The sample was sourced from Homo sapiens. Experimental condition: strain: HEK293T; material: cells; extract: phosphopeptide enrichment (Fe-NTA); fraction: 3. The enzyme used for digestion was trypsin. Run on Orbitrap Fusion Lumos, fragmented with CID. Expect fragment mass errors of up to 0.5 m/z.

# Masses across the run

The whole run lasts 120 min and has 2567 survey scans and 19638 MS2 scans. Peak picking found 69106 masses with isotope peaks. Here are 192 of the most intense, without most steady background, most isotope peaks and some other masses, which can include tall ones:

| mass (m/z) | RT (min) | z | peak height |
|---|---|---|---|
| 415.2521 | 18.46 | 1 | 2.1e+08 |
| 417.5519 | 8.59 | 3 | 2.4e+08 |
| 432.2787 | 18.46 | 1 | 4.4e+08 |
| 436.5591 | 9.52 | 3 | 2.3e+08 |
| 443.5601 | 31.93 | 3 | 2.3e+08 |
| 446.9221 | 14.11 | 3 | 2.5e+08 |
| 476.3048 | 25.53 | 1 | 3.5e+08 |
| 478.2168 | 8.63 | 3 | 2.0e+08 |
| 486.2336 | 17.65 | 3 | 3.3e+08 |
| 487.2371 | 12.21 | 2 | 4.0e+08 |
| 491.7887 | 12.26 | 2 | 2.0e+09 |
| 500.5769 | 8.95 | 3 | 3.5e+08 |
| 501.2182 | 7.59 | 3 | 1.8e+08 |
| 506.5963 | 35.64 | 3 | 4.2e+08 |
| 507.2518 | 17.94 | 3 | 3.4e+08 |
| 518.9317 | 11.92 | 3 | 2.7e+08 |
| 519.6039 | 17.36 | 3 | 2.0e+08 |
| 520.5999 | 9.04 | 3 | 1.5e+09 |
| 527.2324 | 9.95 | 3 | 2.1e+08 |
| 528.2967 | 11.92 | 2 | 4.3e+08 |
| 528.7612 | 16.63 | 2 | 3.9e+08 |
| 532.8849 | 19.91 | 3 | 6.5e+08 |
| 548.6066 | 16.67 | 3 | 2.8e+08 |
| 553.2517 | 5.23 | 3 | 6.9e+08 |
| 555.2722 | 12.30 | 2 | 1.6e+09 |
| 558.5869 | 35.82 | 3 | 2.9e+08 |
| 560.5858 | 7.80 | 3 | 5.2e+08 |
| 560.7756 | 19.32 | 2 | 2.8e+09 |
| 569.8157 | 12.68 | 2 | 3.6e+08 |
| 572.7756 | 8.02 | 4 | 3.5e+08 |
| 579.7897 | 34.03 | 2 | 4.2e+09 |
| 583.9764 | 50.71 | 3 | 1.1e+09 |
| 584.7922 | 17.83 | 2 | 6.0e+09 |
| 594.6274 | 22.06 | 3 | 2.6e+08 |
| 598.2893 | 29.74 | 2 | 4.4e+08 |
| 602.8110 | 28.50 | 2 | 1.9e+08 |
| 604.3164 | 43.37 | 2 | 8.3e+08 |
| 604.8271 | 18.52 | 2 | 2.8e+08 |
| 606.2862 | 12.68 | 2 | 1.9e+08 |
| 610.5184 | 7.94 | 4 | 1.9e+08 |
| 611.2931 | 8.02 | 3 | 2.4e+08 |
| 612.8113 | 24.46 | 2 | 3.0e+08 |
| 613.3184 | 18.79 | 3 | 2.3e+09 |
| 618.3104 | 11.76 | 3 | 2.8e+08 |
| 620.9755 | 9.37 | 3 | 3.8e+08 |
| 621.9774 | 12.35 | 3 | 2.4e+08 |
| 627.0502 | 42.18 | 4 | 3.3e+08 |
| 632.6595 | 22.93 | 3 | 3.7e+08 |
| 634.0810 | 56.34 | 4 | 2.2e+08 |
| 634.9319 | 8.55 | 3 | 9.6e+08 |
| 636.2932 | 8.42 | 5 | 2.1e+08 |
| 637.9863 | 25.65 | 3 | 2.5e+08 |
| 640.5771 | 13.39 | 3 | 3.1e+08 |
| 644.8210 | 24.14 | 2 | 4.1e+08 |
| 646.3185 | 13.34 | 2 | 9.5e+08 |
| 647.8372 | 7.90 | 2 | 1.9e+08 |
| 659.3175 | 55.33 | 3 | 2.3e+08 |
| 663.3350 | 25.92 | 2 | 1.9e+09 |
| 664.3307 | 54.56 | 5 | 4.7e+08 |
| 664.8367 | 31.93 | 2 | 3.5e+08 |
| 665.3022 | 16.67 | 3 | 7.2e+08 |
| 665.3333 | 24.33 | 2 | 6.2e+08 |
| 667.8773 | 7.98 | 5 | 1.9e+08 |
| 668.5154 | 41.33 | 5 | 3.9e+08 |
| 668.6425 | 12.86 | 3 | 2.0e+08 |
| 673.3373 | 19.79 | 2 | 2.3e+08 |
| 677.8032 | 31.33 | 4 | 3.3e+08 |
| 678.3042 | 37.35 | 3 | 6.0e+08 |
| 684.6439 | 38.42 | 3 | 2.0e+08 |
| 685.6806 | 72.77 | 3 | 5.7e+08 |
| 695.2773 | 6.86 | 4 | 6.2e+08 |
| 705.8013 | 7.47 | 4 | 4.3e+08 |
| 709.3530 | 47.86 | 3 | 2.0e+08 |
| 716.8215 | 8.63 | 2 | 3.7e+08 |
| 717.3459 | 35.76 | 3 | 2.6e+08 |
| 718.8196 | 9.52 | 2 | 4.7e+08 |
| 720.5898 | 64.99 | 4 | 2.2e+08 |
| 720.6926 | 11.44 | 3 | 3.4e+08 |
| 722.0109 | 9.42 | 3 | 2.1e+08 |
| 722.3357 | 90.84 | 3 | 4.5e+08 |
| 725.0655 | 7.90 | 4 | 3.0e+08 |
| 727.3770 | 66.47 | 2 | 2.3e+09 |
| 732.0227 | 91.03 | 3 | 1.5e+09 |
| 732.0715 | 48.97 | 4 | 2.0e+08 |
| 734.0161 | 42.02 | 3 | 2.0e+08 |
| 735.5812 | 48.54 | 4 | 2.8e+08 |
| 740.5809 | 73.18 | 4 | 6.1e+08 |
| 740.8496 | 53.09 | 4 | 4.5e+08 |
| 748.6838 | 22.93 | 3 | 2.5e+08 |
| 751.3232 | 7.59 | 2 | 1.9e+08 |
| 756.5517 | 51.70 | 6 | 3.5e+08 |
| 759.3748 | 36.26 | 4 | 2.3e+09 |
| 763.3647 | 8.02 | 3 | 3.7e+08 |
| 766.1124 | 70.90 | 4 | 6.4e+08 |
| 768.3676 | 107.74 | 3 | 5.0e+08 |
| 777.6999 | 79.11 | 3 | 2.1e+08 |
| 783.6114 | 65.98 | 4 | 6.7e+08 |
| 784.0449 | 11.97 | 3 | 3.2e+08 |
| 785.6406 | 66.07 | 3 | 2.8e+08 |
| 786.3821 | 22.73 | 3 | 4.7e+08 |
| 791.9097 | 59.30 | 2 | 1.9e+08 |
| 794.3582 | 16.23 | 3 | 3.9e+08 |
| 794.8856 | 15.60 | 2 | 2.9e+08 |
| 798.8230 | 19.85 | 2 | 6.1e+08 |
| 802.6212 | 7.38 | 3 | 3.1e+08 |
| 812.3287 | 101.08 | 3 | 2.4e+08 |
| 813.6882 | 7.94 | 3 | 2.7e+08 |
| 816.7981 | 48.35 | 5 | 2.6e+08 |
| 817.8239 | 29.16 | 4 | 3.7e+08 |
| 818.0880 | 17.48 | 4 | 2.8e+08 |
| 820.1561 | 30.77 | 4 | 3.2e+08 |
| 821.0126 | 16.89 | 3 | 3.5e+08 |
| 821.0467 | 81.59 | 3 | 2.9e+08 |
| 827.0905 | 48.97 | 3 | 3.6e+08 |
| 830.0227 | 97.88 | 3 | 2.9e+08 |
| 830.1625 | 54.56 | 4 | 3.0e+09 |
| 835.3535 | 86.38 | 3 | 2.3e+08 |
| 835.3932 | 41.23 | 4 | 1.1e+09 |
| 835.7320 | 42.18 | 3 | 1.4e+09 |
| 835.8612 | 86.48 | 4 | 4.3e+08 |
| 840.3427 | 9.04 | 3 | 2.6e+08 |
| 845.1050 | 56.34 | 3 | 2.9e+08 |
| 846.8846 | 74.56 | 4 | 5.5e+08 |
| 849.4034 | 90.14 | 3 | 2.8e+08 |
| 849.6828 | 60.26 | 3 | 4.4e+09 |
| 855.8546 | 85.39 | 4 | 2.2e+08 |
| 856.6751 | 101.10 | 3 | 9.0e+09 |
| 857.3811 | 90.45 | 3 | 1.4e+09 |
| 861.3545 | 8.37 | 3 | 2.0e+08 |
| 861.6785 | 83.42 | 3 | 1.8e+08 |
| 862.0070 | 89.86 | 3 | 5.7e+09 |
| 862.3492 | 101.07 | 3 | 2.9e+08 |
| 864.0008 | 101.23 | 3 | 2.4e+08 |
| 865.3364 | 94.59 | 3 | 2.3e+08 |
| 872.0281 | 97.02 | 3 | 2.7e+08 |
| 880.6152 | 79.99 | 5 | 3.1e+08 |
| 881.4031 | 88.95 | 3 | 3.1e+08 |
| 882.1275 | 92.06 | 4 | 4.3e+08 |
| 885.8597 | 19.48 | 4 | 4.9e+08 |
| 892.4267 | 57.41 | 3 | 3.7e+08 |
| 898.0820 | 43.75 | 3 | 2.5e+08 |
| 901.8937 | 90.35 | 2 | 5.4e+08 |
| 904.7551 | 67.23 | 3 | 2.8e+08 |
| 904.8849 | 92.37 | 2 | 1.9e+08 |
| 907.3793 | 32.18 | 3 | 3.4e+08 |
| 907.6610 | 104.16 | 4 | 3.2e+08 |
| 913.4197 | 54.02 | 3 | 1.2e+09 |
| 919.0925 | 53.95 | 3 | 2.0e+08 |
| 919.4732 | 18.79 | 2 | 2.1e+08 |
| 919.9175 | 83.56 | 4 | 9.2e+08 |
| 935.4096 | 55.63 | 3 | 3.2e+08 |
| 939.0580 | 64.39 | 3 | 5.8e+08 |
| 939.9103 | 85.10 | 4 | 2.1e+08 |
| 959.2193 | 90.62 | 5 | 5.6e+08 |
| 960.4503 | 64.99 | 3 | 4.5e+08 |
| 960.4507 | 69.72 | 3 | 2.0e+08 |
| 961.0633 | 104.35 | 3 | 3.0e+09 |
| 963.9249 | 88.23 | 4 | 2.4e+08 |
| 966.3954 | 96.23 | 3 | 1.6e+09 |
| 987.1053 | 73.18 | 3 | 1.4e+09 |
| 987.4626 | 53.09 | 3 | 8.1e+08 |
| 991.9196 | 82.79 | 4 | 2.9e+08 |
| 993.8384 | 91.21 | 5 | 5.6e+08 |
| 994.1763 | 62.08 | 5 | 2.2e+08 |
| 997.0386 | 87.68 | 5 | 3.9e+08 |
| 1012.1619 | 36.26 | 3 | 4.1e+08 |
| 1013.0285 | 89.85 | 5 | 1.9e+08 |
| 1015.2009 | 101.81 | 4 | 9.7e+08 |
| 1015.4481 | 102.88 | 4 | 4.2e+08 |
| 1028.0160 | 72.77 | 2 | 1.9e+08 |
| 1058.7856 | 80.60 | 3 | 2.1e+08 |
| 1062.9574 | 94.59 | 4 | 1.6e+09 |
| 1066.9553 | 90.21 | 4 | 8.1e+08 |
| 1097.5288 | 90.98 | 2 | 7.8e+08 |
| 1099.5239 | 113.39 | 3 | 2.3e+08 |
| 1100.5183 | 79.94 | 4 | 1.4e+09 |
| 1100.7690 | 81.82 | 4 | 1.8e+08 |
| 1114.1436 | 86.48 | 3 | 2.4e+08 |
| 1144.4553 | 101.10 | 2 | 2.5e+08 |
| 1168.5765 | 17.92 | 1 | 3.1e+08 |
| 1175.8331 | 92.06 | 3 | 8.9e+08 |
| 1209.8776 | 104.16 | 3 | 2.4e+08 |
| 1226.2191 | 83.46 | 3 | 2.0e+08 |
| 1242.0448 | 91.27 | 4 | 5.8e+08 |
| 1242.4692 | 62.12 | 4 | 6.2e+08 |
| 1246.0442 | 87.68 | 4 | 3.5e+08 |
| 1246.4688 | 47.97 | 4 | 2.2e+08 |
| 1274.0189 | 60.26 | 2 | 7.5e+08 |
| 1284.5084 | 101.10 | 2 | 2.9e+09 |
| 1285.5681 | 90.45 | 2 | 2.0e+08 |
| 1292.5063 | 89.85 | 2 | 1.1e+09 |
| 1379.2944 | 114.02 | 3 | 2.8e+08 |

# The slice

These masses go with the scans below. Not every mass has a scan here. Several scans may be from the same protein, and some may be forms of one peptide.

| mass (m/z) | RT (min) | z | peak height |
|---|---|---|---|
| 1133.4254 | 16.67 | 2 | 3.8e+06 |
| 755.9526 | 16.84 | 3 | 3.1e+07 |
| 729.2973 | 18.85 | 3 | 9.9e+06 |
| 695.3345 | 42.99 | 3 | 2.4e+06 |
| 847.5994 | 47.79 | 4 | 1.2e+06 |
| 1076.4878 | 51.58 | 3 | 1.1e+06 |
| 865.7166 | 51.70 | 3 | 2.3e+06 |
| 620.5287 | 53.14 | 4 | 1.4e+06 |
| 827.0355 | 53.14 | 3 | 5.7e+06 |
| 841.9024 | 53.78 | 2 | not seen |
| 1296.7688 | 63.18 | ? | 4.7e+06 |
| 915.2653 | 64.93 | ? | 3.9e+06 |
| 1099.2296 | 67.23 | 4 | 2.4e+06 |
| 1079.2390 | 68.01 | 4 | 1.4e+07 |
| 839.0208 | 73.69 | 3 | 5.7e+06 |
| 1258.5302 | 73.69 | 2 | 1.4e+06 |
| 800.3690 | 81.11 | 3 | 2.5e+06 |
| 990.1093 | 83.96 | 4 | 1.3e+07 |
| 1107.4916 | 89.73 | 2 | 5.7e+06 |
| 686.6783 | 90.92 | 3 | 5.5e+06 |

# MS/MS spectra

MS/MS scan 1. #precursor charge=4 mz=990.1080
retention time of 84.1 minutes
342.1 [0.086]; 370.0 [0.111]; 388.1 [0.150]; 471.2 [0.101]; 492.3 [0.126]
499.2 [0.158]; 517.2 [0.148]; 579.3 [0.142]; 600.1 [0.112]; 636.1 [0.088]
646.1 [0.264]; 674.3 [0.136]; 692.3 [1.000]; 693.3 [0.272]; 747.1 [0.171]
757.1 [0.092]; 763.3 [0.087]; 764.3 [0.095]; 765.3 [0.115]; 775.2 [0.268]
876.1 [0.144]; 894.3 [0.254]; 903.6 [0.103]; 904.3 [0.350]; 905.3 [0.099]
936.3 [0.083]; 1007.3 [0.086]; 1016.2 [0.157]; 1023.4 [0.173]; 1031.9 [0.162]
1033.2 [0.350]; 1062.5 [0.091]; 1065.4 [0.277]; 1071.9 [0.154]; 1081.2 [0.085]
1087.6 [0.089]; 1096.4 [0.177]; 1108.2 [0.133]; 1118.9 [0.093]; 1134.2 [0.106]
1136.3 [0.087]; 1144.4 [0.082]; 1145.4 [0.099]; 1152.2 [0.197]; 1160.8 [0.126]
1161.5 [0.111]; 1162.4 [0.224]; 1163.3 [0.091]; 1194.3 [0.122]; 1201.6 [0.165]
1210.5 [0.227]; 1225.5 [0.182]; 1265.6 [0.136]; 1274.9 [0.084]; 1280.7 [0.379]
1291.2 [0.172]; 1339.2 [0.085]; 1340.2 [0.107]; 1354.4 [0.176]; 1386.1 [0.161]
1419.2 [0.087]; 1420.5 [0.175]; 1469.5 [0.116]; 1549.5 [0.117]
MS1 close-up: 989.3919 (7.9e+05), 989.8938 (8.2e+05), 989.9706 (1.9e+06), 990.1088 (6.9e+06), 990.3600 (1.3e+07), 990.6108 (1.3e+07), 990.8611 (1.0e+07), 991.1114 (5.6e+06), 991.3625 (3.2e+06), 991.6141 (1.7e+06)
Ion assignments:
b(2)+: 492.3
b(3)+: 579.3
y(5)+: 636.1
b(4)-H2O+: 674.3
b(4)+: 692.3
b(4)+ iso1: 693.3
y(6)+: 765.3
y(7)+: 894.3
b(6)+: 904.3
b(6)+ iso1: 905.3
b(15)++: 1016.2
y(8)+: 1023.4
b(16)-H3PO4++: 1031.9
b(8)+: 1062.5
b(16)-H2O++: 1071.9
b(16)++: 1081.2
b(17)-H3PO4++: 1096.4
y(9)-H2O+: 1134.2
b(17)++: 1145.4
y(9)+: 1152.2
b(19)-H3PO4++: 1225.5
b(19)-H2O++: 1265.6
b(19)++: 1274.9
b(20)++: 1339.2
b(21)-H3PO4++: 1354.4
b(22)-H3PO4++: 1419.2
Possible sequences:
1. (tmt)-VYSLPDGTFS(ph)S(ph)DEDEEEEEEEEEEEEEEET: fair, 65%
2. (tmt)-VYSLPDGT(ph)FSS(ph)DEDEEEEEEEEEEEEEEET: speculative, 10%
3. (tmt)-VYSLPDGT(ph)FS(ph)SDEDEEEEEEEEEEEEEEET: speculative, 10%
Positional isomers that this scan does not fully resolve.
Protein: Eukaryotic translation initiation factor 3 subunit D (EIF3D, O15371)

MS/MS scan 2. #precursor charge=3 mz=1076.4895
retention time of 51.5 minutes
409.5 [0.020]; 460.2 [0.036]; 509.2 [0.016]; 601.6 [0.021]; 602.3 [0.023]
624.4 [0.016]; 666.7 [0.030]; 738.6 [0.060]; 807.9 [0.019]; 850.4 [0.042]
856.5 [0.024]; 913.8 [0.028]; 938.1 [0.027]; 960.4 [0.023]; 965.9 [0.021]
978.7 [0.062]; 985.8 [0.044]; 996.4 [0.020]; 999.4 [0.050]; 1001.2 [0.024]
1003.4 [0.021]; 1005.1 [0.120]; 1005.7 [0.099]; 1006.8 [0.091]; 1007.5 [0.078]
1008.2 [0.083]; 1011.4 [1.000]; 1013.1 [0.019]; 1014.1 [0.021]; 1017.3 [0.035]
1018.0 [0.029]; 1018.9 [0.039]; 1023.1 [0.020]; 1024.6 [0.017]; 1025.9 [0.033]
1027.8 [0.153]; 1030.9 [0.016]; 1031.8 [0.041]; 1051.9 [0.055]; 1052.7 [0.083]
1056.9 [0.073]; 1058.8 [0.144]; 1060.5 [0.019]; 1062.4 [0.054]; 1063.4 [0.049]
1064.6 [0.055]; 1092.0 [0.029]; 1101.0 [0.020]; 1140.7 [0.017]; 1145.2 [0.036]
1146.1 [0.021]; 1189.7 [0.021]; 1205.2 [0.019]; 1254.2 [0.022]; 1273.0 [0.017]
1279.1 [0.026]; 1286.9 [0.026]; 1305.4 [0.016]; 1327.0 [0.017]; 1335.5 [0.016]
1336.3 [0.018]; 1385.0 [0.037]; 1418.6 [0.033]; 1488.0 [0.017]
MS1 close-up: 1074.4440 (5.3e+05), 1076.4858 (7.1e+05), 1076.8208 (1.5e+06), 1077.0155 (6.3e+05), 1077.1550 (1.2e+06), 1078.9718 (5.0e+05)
Ion assignments:
y(4)+: 460.2
b(6)+: 850.4
y(15)-H3PO4++: 913.8
b(8)+: 1062.4
y(18)-H3PO4++: 1092.0
y(19)++: 1189.7
b(11)+: 1418.6
Possible sequences:
1. (tmt)-GYSSPEPDIQDS(ph)SGS(ph)EAQSVK(tmt)PSTR: speculative, 25%
2. (tmt)-GYSSPEPDIQDSS(ph)GS(ph)EAQSVK(tmt)PSTR: speculative, 20%
3. (tmt)-GYSSPEPDIQDS(ph)S(ph)GSEAQSVK(tmt)PSTR: speculative, 15%
4. (tmt)-GYSSPEPDIQDS(ph)SGSEAQS(ph)VK(tmt)PSTR: speculative, 10%
5. something unlisted: speculative, 30%
Positional isomers that this scan does not fully resolve.
Protein: Oxysterol-binding protein-related protein 8 (OSBPL8, Q9BZF1), if the peptide is right

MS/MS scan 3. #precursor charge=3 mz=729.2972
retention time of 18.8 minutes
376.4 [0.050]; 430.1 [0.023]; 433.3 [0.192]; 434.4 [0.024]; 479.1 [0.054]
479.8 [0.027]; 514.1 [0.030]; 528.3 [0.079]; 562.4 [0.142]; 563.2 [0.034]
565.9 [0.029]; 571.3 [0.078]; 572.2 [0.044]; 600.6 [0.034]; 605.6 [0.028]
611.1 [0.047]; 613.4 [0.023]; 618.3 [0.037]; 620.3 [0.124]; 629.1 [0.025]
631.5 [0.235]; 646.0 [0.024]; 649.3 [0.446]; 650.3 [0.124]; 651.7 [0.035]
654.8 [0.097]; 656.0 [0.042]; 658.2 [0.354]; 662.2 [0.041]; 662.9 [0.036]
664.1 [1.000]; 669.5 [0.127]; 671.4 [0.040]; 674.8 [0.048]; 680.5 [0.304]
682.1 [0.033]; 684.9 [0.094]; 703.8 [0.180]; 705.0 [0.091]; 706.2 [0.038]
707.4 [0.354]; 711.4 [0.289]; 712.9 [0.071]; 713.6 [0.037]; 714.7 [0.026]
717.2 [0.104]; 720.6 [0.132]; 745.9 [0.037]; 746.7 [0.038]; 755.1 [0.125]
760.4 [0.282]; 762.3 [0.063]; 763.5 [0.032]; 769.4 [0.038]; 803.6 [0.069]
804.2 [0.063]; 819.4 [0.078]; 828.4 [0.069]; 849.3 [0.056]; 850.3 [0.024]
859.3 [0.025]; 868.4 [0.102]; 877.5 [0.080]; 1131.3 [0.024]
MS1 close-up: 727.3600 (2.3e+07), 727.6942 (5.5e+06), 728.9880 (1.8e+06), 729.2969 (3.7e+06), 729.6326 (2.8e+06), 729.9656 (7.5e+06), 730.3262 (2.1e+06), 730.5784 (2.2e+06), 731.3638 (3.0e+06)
Ion assignments:
y(1)+: 376.4
y(2)+: 433.3
y(2)+ iso1: 434.4
y(3)+: 562.4
y(3)+ iso1: 563.2
b(3)-H3PO4+: 618.3
b(8)-H3PO4++: 620.3
y(4)-H2O+: 631.5
y(4)+: 649.3
y(4)+ iso1: 650.3
y(10)-H3PO4++: 658.2
b(9)-H3PO4++: 664.1
b(8)++: 669.5
b(9)-H2O++: 703.8
y(10)++: 707.4
b(9)++: 712.9
b(10)-H3PO4++: 720.6
b(10)-H2O++: 760.4
b(10)++: 769.4
y(12)++: 819.4
b(12)-H3PO4++: 828.4
b(12)-H2O++: 868.4
b(12)++: 877.5
Possible sequences:
1. (tmt)-RYS(ph)GS(ph)DS(ph)DSISEGK(tmt): fair, 65%
2. (tmt)-RY(ph)S(ph)GSDS(ph)DSISEGK(tmt): speculative, 10%
3. (tmt)-RYS(ph)GS(ph)DSDS(ph)ISEGK(tmt): speculative, 10%
4. (tmt)-RY(ph)SGS(ph)DS(ph)DSISEGK(tmt): speculative, 5%
Positional isomers that this scan does not fully resolve.
Protein: Chromodomain-helicase-DNA-binding protein 1 (CHD1, O14646)

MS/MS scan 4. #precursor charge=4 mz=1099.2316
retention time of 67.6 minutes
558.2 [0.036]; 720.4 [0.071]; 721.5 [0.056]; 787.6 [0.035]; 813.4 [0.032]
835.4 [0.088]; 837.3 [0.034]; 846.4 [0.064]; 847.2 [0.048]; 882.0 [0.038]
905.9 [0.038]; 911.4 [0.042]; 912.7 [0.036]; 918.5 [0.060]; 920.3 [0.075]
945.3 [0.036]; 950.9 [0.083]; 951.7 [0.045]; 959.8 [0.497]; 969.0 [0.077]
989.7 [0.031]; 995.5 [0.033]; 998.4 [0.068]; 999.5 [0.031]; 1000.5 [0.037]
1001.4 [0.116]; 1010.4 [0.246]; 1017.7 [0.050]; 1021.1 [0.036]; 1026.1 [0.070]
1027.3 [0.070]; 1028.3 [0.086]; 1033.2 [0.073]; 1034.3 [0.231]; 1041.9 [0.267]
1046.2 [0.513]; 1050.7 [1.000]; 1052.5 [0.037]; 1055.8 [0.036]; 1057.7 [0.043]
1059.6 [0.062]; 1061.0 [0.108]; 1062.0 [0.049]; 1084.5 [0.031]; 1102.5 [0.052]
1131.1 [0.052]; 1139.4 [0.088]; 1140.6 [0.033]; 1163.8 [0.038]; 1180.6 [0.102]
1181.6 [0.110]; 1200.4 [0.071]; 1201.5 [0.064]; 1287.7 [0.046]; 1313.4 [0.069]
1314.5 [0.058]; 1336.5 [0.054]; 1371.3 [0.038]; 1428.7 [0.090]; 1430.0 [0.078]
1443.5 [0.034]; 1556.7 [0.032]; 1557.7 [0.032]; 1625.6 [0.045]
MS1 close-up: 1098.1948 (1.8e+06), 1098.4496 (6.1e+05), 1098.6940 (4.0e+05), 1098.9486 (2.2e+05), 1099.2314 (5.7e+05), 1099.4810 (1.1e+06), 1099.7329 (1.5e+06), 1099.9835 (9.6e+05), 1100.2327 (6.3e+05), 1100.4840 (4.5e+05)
Ion assignments:
b(3)+: 558.2
y(4)+: 720.4
y(5)+ or b(5)+: 835.4
y(15)++: 959.8
b(6)+: 998.4
b(6)+ iso1: 999.5
y(16)-NH3++ or y(16)-H2O++: 1001.4
y(16)++ or b(15)-H3PO4++: 1010.4
b(15)-H2O++: 1050.7
y(8)+: 1102.5
y(18)++ or b(17)-H3PO4++: 1139.4
y(19)-H3PO4++: 1180.6
b(8)+: 1200.4
b(8)+ iso1: 1201.5
b(10)+: 1428.7
b(11)+: 1556.7
b(11)+ iso1: 1557.7
Possible sequences:
1. (tmt)-QISYNYSDLDQS(ph)NVT(ph)EETPEGEEHHPVADTENK(tmt): tentative, 60%
2. (tmt)-QISYNYSDLDQS(ph)NVTEET(ph)PEGEEHHPVADTENK(tmt): speculative, 35%
Positional isomers that this scan does not fully resolve.
Protein: SERPINE1 mRNA-binding protein 1 (SERBP1, Q8NC51)

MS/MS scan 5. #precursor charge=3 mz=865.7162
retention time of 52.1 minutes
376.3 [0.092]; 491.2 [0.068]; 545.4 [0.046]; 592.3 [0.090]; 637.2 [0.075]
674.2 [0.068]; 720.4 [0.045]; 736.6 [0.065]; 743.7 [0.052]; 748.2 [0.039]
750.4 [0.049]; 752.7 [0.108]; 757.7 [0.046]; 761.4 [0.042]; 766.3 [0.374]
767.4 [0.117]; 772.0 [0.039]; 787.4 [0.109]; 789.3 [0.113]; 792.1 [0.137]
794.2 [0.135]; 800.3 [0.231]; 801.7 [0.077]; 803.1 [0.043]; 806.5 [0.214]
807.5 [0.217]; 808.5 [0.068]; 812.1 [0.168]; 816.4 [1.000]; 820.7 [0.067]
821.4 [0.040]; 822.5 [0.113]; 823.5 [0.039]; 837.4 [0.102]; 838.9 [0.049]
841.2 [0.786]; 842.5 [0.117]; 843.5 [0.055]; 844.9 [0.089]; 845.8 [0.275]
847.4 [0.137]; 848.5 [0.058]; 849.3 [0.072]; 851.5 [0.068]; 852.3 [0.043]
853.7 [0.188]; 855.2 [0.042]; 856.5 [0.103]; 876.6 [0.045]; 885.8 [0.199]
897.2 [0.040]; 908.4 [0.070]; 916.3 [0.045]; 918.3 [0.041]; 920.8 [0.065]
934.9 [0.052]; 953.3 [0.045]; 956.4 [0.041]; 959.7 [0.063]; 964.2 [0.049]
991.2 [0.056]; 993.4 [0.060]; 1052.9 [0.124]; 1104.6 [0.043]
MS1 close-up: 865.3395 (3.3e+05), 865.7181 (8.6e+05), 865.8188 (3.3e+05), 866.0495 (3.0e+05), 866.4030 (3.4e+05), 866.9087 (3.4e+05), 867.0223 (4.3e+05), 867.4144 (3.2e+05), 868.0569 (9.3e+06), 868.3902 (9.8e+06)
Ion assignments:
y(1)+: 376.3
y(2)+: 491.2
b(3)+: 545.4
y(3)+: 592.3
b(4)+: 674.2
y(4)+: 720.4
b(5)+: 761.4
y(5)+: 807.5
y(5)+ iso1: 808.5
b(14)-H3PO4++ or b(13)++: 845.8
b(6)+: 876.6
y(8)-H2O+: 1104.6
Possible sequences:
1. (tmt)-MLAESDES(ph)GDEESVSQTDK(tmt): tentative, 60%
2. (tmt)-MLAES(ph)DESGDEESVSQTDK(tmt): speculative, 20%
3. (tmt)-MLAESDESGDEES(ph)VSQTDK(tmt): speculative, 10%
Positional isomers that this scan does not fully resolve.
Protein: Oxysterol-binding protein 1 (OSBP, P22059)

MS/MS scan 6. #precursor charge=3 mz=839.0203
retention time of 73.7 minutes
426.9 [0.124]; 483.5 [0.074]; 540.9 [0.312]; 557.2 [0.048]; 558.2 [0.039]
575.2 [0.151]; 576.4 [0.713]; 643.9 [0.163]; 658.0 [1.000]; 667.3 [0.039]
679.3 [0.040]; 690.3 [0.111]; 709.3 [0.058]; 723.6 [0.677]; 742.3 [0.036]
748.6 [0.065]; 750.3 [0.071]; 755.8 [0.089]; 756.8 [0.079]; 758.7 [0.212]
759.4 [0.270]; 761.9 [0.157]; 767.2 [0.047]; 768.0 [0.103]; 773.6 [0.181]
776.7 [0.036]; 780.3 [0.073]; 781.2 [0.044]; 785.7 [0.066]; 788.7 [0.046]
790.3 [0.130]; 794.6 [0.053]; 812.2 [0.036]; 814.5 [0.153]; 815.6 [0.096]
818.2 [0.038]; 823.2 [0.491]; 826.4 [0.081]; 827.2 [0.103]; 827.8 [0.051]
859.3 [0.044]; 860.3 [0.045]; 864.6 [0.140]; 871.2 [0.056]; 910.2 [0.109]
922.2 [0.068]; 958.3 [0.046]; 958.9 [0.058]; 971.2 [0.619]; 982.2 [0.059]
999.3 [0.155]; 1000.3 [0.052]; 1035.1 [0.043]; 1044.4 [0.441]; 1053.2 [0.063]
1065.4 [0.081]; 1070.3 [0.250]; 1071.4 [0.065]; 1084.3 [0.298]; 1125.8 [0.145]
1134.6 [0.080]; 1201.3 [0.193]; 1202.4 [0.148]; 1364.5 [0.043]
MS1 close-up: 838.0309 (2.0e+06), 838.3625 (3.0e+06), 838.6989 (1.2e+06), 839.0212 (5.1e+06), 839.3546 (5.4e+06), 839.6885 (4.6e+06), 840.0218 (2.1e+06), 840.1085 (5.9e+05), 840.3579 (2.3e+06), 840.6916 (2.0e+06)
Ion assignments:
b(6)++: 426.9
b(8)++: 540.9
y(5)-H2O+: 557.2
y(5)+: 575.2
b(9)++: 576.4
b(10)++: 658.0
y(6)+: 690.3
b(11)++: 723.6
b(12)++: 758.7
b(13)++: 823.2
b(14)-H3PO4++: 864.6
y(7)+: 871.2
b(15)-H3PO4++: 922.2
b(15)++: 971.2
y(8)+: 999.3
y(8)+ iso1: 1000.3
b(17)-H3PO4++: 1035.1
y(9)+: 1070.3
y(9)+ iso1: 1071.4
b(17)++: 1084.3
b(18)++: 1134.6
y(10)+: 1201.3
y(10)+ iso1: 1202.4
y(11)+: 1364.5
Possible sequences:
1. (tmt)-GHLDAELDAYMAQT(ph)DPETND: firm, 99%
Protein: Chromatin target of PRMT1 protein (CHTOP, Q9Y3Y2)

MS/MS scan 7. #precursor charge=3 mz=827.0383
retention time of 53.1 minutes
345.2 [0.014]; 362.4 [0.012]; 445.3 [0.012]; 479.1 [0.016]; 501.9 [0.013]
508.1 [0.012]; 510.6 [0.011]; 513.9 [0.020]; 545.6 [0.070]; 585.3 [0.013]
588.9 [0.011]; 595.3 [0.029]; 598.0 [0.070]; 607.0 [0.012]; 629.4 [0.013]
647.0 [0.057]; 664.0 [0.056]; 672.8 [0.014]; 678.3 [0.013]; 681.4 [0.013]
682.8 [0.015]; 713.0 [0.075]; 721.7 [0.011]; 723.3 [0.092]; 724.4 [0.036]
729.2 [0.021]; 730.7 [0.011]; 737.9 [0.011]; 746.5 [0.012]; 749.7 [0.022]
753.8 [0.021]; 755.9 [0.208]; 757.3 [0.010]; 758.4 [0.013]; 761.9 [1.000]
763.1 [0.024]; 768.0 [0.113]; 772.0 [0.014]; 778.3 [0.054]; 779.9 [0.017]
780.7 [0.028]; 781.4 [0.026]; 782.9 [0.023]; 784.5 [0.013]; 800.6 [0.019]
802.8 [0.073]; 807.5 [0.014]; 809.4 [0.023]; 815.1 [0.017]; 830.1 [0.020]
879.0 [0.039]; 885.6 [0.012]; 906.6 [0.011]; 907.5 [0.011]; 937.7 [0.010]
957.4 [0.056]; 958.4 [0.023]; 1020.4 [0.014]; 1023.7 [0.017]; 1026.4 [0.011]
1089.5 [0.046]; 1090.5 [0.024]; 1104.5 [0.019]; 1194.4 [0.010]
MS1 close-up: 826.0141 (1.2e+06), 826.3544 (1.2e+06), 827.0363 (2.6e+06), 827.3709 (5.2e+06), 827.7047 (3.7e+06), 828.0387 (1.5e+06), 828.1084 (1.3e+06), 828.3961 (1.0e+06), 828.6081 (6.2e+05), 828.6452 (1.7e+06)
Ion assignments:
y(9)-H3PO4++: 513.9
b(8)-H3PO4++: 545.6
b(3)+: 595.3
y(11)++: 647.0
b(11)-H3PO4++: 713.0
y(6)+ or b(4)+: 723.3
b(11)++: 761.9
y(14)-H3PO4++: 781.4
y(8)+: 957.4
y(8)+ iso1: 958.4
b(8)-H3PO4+: 1089.5
b(8)-H3PO4+ iso1: 1090.5
Possible sequences:
1. (tmt)-DLHQPSLS(ph)PAS(ph)PHSQGFER: good, 95%
Protein: Oxysterol-binding protein-related protein 8 (OSBPL8, Q9BZF1)

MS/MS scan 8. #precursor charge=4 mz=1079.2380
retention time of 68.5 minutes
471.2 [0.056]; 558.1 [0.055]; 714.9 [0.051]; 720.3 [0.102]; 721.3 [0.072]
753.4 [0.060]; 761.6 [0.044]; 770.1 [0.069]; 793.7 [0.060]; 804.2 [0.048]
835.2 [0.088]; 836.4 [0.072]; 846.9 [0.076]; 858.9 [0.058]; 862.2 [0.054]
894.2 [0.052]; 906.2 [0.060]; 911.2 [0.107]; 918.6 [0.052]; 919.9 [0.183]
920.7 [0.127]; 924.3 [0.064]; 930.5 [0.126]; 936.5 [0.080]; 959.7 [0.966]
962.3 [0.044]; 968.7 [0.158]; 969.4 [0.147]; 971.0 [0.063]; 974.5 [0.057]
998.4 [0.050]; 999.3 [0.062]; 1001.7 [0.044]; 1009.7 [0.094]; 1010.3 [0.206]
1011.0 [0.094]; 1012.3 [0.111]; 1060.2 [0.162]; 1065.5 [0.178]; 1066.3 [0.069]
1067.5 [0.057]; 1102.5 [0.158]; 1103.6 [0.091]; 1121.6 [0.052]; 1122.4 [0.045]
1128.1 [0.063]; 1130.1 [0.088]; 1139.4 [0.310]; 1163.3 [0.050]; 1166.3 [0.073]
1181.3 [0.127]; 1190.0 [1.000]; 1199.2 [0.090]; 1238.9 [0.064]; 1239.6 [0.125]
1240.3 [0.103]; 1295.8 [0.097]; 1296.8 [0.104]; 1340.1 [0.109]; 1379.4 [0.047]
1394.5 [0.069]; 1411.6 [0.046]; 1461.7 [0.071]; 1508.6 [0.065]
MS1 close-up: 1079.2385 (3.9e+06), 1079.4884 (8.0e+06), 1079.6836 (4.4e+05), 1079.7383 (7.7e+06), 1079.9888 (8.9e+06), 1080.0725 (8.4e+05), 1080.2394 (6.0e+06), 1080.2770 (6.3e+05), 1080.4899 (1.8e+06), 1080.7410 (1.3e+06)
Ion assignments:
b(2)+: 471.2
b(3)+: 558.1
y(4)+: 720.3
y(11)++: 753.4
y(5)+ or b(5)+: 835.2
y(6)+: 906.2
y(14)++: 911.2
y(15)++: 959.7
b(6)+: 998.4
y(16)++: 1010.3
y(17)-H2O++ or b(25)-H2O+++: 1065.5
y(8)+: 1102.5
y(8)+ iso1: 1103.6
y(18)-H2O++: 1130.1
y(18)++ or b(17)-H2O++: 1139.4
y(19)++ or b(18)-H2O++: 1190.0
y(9)+: 1239.6
y(21)++ or b(9)-H2O+: 1295.8
y(23)-H3PO4++: 1394.5
b(10)-NH3+: 1411.6
y(25)-H3PO4++: 1508.6
Possible sequences:
1. (tmt)-QISYNYSDLDQS(ph)NVTEETPEGEEHHPVADTENK(tmt): tentative, 45%
2. (tmt)-QISYNYSDLDQSNVTEET(ph)PEGEEHHPVADTENK(tmt): speculative, 25%
3. (tmt)-QISYNYS(ph)DLDQSNVTEETPEGEEHHPVADTENK(tmt): speculative, 15%
4. (tmt)-QISYNY(ph)SDLDQSNVTEETPEGEEHHPVADTENK(tmt): speculative, 5%
Positional isomers that this scan does not fully resolve.
Protein: SERPINE1 mRNA-binding protein 1 (SERBP1, Q8NC51)

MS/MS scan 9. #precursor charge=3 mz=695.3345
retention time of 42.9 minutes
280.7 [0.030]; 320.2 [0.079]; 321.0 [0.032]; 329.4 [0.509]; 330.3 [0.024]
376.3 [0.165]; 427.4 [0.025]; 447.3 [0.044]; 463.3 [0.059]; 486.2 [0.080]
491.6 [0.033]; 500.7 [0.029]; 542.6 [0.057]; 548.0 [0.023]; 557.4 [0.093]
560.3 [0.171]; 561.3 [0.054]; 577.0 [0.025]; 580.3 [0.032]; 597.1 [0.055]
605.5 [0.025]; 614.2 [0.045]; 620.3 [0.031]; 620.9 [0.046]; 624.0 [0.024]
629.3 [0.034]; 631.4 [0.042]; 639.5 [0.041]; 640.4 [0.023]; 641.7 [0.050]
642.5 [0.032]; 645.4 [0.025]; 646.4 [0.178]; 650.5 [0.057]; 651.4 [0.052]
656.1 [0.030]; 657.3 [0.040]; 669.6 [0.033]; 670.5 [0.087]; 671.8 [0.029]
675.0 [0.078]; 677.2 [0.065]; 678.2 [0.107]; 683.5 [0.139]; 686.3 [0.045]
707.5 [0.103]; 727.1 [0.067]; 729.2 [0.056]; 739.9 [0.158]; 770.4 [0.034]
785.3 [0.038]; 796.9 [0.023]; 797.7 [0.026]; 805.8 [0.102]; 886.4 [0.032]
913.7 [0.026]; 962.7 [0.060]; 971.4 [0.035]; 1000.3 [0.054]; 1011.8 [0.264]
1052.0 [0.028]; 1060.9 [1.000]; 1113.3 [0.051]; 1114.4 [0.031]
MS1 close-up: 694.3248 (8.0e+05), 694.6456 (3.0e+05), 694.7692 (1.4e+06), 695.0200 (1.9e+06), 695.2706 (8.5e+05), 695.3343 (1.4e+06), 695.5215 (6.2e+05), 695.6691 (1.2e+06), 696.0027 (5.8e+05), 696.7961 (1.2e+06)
Ion assignments:
b(1)+: 329.4
y(1)+: 376.3
y(2)+: 447.3
y(6)++: 486.2
b(8)++: 557.4
y(4)-H3PO4+: 631.4
y(9)++: 650.5
b(4)+: 670.5
b(10)++: 678.2
b(12)-H3PO4++: 770.4
b(5)+: 785.3
b(13)-H3PO4++: 805.8
b(6)+: 886.4
y(6)+: 971.4
Possible sequences:
1. (tmt)-VDPEDTNLNQDS(ph)AK(tmt): firm, 99%
Protein: DnaJ homolog subfamily C member 21 (DNAJC21, Q5F1R6)

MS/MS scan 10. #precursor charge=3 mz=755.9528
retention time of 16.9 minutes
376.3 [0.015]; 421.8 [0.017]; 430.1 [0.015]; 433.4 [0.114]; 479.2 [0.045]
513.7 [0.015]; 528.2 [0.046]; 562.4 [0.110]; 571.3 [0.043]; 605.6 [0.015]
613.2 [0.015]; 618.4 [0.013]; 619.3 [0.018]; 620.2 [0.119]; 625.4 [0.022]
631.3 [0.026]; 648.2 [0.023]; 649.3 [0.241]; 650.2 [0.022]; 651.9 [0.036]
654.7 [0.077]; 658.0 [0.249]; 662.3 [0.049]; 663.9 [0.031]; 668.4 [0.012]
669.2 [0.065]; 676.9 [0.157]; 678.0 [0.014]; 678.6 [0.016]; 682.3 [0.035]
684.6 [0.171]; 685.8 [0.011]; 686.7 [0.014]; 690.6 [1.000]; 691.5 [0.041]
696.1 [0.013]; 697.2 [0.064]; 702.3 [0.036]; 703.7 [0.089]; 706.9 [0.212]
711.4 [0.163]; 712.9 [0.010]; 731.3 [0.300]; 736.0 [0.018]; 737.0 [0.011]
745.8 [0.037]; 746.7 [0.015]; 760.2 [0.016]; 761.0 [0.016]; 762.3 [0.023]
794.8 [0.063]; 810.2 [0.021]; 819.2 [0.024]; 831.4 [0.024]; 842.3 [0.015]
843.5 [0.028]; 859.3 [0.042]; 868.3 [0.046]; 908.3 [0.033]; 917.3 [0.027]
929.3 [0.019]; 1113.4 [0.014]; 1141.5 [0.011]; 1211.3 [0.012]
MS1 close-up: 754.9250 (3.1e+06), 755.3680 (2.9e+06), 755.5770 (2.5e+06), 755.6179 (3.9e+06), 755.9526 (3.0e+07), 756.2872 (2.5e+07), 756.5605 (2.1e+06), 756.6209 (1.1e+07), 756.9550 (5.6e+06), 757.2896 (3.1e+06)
Ion assignments:
y(2)+: 433.4
b(6)-H3PO4++: 479.2
b(6)++: 528.2
y(3)+: 562.4
b(8)-H3PO4++: 620.2
y(4)-H2O+: 631.3
y(4)+: 649.3
y(4)+ iso1: 650.2
y(9)++: 663.9
b(8)++: 669.2
b(9)-H3PO4++: 703.7
y(5)+: 762.3
y(12)++: 859.3
b(12)-H3PO4++: 868.3
b(12)-H2O++: 908.3
b(12)++: 917.3
Possible sequences:
1. (tmt)-RYS(ph)GS(ph)DS(ph)DS(ph)ISEGK(tmt): good, 85%
2. (tmt)-RY(ph)S(ph)GSDS(ph)DS(ph)ISEGK(tmt): speculative, 5%
Positional isomers that this scan does not fully resolve.
Protein: Chromodomain-helicase-DNA-binding protein 1 (CHD1, O14646)

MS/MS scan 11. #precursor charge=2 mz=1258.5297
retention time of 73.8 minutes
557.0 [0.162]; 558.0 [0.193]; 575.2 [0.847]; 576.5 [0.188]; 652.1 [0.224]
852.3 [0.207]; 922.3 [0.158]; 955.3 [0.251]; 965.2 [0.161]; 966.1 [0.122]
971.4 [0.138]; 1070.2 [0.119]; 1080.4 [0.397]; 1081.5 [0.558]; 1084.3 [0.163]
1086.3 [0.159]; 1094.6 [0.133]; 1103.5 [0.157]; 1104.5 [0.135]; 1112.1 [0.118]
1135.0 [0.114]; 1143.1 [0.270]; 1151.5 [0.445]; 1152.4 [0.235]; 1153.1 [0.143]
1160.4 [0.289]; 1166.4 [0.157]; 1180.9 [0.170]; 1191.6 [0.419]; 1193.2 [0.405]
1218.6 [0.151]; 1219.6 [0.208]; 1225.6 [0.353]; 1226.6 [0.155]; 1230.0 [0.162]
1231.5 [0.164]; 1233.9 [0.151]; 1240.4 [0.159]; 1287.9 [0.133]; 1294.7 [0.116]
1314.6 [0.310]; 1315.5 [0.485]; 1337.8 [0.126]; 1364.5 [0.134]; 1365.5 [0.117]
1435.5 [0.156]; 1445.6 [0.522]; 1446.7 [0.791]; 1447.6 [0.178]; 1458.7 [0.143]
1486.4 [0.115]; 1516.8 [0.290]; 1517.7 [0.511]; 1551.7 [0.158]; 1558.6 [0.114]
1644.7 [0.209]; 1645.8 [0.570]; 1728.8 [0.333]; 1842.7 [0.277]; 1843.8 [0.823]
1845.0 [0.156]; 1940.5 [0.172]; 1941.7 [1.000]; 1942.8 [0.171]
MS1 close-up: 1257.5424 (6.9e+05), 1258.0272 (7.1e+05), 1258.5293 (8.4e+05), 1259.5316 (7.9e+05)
Ion assignments:
y(5)+: 575.2
b(6)+: 852.3
y(9)+: 1070.2
b(8)+: 1080.4
y(10)-H3PO4+: 1103.5
y(10)-H3PO4+ iso1: 1104.5
b(9)+: 1151.5
b(9)+ iso1: 1152.4
b(19)++: 1191.6
b(10)+: 1314.6
y(11)+: 1364.5
y(11)+ iso1: 1365.5
y(12)+: 1435.5
b(11)+: 1445.6
b(12)+: 1516.8
b(13)+: 1644.7
Possible sequences:
1. (tmt)-GHLDAELDAYMAQT(ph)DPETND isolated at M+1: fair, 65%
2. (tmt)-GHLDAELDAYMAQ(deam)T(ph)DPETND: speculative, 30%
The 1 Da shift has two readings: isotope or deamidation.
Protein: Chromatin target of PRMT1 protein (CHTOP, Q9Y3Y2)

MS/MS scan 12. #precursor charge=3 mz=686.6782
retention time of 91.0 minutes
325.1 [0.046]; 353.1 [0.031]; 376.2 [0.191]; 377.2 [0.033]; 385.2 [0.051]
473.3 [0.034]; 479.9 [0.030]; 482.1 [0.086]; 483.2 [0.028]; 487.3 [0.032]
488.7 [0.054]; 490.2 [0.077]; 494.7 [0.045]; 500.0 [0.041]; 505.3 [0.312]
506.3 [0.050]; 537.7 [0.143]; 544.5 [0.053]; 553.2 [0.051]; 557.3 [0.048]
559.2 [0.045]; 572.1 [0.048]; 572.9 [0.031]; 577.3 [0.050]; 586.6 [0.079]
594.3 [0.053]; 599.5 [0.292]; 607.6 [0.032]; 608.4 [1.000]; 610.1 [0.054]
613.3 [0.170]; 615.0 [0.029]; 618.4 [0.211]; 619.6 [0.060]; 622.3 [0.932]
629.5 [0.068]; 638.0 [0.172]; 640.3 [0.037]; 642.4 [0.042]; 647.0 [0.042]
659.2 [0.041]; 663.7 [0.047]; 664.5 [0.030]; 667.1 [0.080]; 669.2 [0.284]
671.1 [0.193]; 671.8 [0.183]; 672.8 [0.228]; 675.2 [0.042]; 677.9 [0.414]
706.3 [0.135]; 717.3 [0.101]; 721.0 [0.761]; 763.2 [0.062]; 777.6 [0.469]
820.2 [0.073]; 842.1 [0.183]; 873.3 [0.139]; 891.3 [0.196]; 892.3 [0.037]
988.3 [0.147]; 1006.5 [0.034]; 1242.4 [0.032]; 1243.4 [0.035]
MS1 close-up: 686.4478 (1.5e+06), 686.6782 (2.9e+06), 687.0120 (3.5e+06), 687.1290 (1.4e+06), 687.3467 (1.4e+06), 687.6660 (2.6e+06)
Ion assignments:
y(1)+: 376.2
y(1)+ iso1: 377.2
y(6)++: 473.3
y(2)-H2O+: 487.3
y(2)+: 505.3
y(2)+ iso1: 506.3
b(7)++: 557.3
b(8)-H3PO4++: 572.9
y(3)+: 618.4
y(3)+ iso1: 619.6
y(9)-H2O++ or y(9)-NH3++: 669.2
b(9)++: 671.1
y(9)++: 677.9
y(4)+: 717.3
b(10)++: 721.0
b(11)++: 777.6
b(12)++ or y(12)-NH3++: 842.1
b(8)+: 1242.4
Possible sequences:
1. (tmt)-EETDT(ph)DLEVVLEK(tmt): tentative, 55%
2. (tmt)-EET(ph)DTDLEVVLEK(tmt): tentative, 40%
Positional isomers that this scan does not fully resolve.
Protein: Lysine-rich nucleolar protein 1 (KNOP1, Q1ED39)

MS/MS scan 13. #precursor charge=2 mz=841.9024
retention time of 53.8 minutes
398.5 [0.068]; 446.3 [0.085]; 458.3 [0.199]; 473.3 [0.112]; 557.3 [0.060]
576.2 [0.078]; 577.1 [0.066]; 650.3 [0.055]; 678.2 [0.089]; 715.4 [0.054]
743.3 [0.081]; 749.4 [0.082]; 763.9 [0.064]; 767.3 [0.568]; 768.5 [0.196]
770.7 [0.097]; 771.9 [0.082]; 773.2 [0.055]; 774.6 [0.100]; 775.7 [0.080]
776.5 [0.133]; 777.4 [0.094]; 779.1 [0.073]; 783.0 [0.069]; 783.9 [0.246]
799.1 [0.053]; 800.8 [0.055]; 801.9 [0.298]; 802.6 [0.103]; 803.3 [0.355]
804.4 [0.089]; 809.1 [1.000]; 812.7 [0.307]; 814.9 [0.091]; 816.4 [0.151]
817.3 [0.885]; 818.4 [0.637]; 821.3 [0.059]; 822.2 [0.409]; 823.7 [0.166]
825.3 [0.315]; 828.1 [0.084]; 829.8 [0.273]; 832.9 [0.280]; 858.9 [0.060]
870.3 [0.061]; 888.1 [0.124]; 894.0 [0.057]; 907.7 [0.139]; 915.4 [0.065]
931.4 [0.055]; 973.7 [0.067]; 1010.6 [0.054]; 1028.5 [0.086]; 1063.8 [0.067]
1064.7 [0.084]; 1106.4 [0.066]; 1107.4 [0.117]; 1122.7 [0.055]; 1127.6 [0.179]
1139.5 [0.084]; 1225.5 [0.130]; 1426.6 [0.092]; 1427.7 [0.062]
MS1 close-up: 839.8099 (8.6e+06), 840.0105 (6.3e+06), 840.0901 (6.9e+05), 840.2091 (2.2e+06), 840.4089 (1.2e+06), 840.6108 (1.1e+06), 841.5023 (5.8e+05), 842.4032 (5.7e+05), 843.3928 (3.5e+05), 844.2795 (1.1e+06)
Ion assignments:
b(2)+: 446.3
y(4)+: 458.3
y(5)+: 557.3
a(4)+: 650.3
b(4)+: 678.2
b(5)+: 749.4
y(7)+: 767.3
y(7)+ iso1: 768.5
prec-H2O++: 832.9
b(7)-H3PO4+: 915.4
b(8)-H3PO4+: 1028.5
y(10)+: 1106.4
b(9)-H3PO4+: 1127.6
y(11)-H3PO4+: 1139.5
b(9)+: 1225.5
Possible sequences:
1. (tmt)-SEMTAS(ph)PLVGPER: firm, 98%
Protein: Serine/threonine-protein kinase MARK1 (MARK1, Q9P0L2)

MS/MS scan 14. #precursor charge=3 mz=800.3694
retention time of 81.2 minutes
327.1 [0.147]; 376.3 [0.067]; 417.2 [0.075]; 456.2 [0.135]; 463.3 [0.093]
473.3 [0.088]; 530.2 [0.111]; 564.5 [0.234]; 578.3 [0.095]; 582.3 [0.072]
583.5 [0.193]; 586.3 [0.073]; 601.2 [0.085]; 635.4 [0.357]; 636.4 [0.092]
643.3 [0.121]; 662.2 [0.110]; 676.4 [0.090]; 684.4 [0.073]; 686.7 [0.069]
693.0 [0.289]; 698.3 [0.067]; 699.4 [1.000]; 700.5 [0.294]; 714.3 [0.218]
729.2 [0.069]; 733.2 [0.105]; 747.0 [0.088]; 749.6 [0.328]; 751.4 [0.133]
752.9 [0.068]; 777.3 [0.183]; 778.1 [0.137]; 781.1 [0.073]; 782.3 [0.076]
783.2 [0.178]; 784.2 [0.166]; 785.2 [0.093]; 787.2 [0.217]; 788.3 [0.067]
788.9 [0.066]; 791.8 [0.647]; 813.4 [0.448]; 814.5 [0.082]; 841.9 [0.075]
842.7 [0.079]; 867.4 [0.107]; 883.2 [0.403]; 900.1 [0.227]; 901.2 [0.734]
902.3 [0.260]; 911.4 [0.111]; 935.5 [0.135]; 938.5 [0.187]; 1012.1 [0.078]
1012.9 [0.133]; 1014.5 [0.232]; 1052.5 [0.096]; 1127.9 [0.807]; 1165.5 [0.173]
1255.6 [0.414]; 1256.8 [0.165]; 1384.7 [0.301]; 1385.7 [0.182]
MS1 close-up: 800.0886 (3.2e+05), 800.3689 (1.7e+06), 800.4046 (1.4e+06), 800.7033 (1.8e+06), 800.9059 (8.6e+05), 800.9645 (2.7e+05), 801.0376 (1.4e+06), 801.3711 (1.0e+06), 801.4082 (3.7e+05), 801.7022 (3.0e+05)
Ion assignments:
y(1)+: 376.3
b(4)+: 417.2
y(2)+: 463.3
b(5)+: 530.2
y(3)+: 578.3
b(6)+: 601.2
y(4)+: 635.4
y(4)+ iso1: 636.4
b(13)++: 686.7
b(7)-H2O+: 698.3
y(11)++: 749.6
b(15)-H3PO4++: 777.3
y(13)++: 842.7
b(16)++: 883.2
y(14)++: 900.1
b(17)++: 911.4
y(15)++: 935.5
Possible sequences:
1. (ac)-MEGGLADGEPDRTS(ph)LLGDSK(tmt): fair, 80%
2. (ac)-MEGGLADGEPDRT(ph)SLLGDSK(tmt): speculative, 15%
Positional isomers that this scan does not fully resolve.
Protein: Oxysterol-binding protein-related protein 8 (OSBPL8, Q9BZF1)

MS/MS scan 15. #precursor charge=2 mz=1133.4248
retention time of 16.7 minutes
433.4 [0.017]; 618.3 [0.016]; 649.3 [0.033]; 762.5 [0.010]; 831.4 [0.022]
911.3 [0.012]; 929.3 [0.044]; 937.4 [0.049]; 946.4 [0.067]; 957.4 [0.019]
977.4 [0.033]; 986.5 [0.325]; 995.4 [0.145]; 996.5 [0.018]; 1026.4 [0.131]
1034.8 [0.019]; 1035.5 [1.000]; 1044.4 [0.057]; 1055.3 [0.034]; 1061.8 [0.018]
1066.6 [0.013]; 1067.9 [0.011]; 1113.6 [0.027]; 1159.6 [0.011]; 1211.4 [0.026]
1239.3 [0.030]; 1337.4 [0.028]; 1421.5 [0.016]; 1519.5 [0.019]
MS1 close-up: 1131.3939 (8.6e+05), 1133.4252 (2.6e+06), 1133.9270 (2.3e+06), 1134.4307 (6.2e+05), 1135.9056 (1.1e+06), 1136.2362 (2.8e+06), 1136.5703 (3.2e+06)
Ion assignments:
b(3)-H3PO4+: 618.3
y(4)+: 649.3
y(5)+: 762.5
y(6)-H3PO4+: 831.4
y(6)+: 929.3
y(7)-H3PO4+: 946.4
b(6)-H3PO4+: 957.4
y(7)-H2O+: 1026.4
y(7)+: 1044.4
b(6)+: 1055.3
y(8)-H3PO4+: 1113.6
y(8)+: 1211.4
b(8)-H3PO4+: 1239.3
b(8)+: 1337.4
b(10)-H3PO4+: 1519.5
Possible sequences:
1. (tmt)-RYS(ph)GS(ph)DS(ph)DS(ph)ISEGK(tmt): good, 90%
Protein: Chromodomain-helicase-DNA-binding protein 1 (CHD1, O14646)

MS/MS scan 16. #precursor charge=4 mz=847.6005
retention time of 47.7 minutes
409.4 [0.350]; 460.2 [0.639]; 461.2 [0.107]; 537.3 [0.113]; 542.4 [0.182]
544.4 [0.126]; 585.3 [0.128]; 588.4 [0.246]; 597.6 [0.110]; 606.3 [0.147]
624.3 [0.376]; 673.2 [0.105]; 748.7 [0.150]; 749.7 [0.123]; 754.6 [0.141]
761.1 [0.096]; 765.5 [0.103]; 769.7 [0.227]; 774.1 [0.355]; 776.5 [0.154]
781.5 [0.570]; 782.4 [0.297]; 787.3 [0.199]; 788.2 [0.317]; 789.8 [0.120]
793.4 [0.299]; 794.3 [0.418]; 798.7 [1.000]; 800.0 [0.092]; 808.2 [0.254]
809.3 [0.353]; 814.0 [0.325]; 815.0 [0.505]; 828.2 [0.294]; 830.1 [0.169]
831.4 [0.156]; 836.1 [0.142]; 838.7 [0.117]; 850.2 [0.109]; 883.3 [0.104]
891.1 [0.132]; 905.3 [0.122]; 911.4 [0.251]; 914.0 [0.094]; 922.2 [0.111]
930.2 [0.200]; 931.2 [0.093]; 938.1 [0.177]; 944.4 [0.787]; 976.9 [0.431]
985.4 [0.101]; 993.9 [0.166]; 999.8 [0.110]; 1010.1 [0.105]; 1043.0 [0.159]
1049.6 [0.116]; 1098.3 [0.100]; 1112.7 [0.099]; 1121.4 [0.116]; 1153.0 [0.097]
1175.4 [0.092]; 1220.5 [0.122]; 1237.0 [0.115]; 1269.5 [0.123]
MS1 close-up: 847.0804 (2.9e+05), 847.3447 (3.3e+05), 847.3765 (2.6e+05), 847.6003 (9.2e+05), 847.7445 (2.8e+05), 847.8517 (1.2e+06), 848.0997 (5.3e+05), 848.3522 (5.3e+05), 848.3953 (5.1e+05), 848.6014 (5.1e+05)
Ion assignments:
y(5)++: 409.4
y(4)+: 460.2
y(4)+ iso1: 461.2
b(3)+: 537.3
y(7)++: 542.4
b(4)-H2O+ or y(8)++: 606.3
b(4)+: 624.3
b(12)++: 793.4
b(13)-H3PO4++: 828.2
b(14)++: 905.3
y(15)++: 1043.0
b(18)++: 1153.0
y(19)++: 1269.5
Possible sequences:
1. (tmt)-GYSSPEPDIQDS(ph)S(ph)GS(ph)EAQS(ph)VK(tmt)PSTR: fair, 65%
2. something unlisted: speculative, 35%
Protein: Oxysterol-binding protein-related protein 8 (OSBPL8, Q9BZF1), if the peptide is right

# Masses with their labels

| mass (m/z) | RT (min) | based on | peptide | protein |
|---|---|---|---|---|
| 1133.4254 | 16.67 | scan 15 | (tmt)-RYS(ph)GS(ph)DS(ph)DS(ph)ISEGK(tmt) | CHD1 |
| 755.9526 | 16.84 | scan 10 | (tmt)-RYS(ph)GS(ph)DS(ph)DS(ph)ISEGK(tmt) (site uncertain) | CHD1 |
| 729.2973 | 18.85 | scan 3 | (tmt)-RYS(ph)GS(ph)DS(ph)DSISEGK(tmt) (site uncertain) | CHD1 |
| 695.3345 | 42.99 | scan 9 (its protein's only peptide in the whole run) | (tmt)-VDPEDTNLNQDS(ph)AK(tmt) | DNAJC21 (rests on one peptide) |
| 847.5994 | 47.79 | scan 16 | (tmt)-GYSSPEPDIQDS(ph)S(ph)GS(ph)EAQS(ph)VK(tmt)PSTR (uncertain) | OSBPL8, if the peptide is right |
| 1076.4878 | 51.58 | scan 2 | (tmt)-GYSSPEPDIQDS(ph)SGS(ph)EAQSVK(tmt)PSTR (only a guess) | OSBPL8, if the peptide is right |
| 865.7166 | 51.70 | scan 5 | (tmt)-MLAESDES(ph)GDEESVSQTDK(tmt) (site uncertain) | OSBP |
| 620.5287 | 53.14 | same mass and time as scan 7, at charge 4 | (tmt)-DLHQPSLS(ph)PAS(ph)PHSQGFER | OSBPL8 |
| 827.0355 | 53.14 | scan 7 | (tmt)-DLHQPSLS(ph)PAS(ph)PHSQGFER | OSBPL8 |
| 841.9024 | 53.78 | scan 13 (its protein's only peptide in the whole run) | (tmt)-SEMTAS(ph)PLVGPER | MARK1 (rests on one peptide) |
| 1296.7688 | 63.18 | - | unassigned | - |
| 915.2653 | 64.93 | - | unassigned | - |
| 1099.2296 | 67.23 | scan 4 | (tmt)-QISYNYSDLDQS(ph)NVT(ph)EETPEGEEHHPVADTENK(tmt) (site uncertain) | SERBP1 |
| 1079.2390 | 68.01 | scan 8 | (tmt)-QISYNYSDLDQS(ph)NVTEETPEGEEHHPVADTENK(tmt) (site uncertain) | SERBP1 |
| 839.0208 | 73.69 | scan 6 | (tmt)-GHLDAELDAYMAQT(ph)DPETND | CHTOP |
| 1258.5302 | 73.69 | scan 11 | (tmt)-GHLDAELDAYMAQT(ph)DPETND isolated at M+1 (uncertain) | CHTOP |
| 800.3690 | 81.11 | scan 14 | (ac)-MEGGLADGEPDRTS(ph)LLGDSK(tmt) (site uncertain) | OSBPL8 |
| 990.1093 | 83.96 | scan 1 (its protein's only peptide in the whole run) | (tmt)-VYSLPDGTFS(ph)S(ph)DEDEEEEEEEEEEEEEEET (site uncertain) | EIF3D (rests on one peptide) |
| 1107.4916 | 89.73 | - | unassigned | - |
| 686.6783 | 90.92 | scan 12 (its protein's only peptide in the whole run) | (tmt)-EETDT(ph)DLEVVLEK(tmt) (site uncertain) | KNOP1 (rests on one peptide) |

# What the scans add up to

- Scans 7 and 14: 2 peptides of Oxysterol-binding protein-related protein 8 (OSBPL8, Q9BZF1). These scans cover residues 1-20 and 58-76 of its 889 residues. Scans 2 and 16 may belong here too.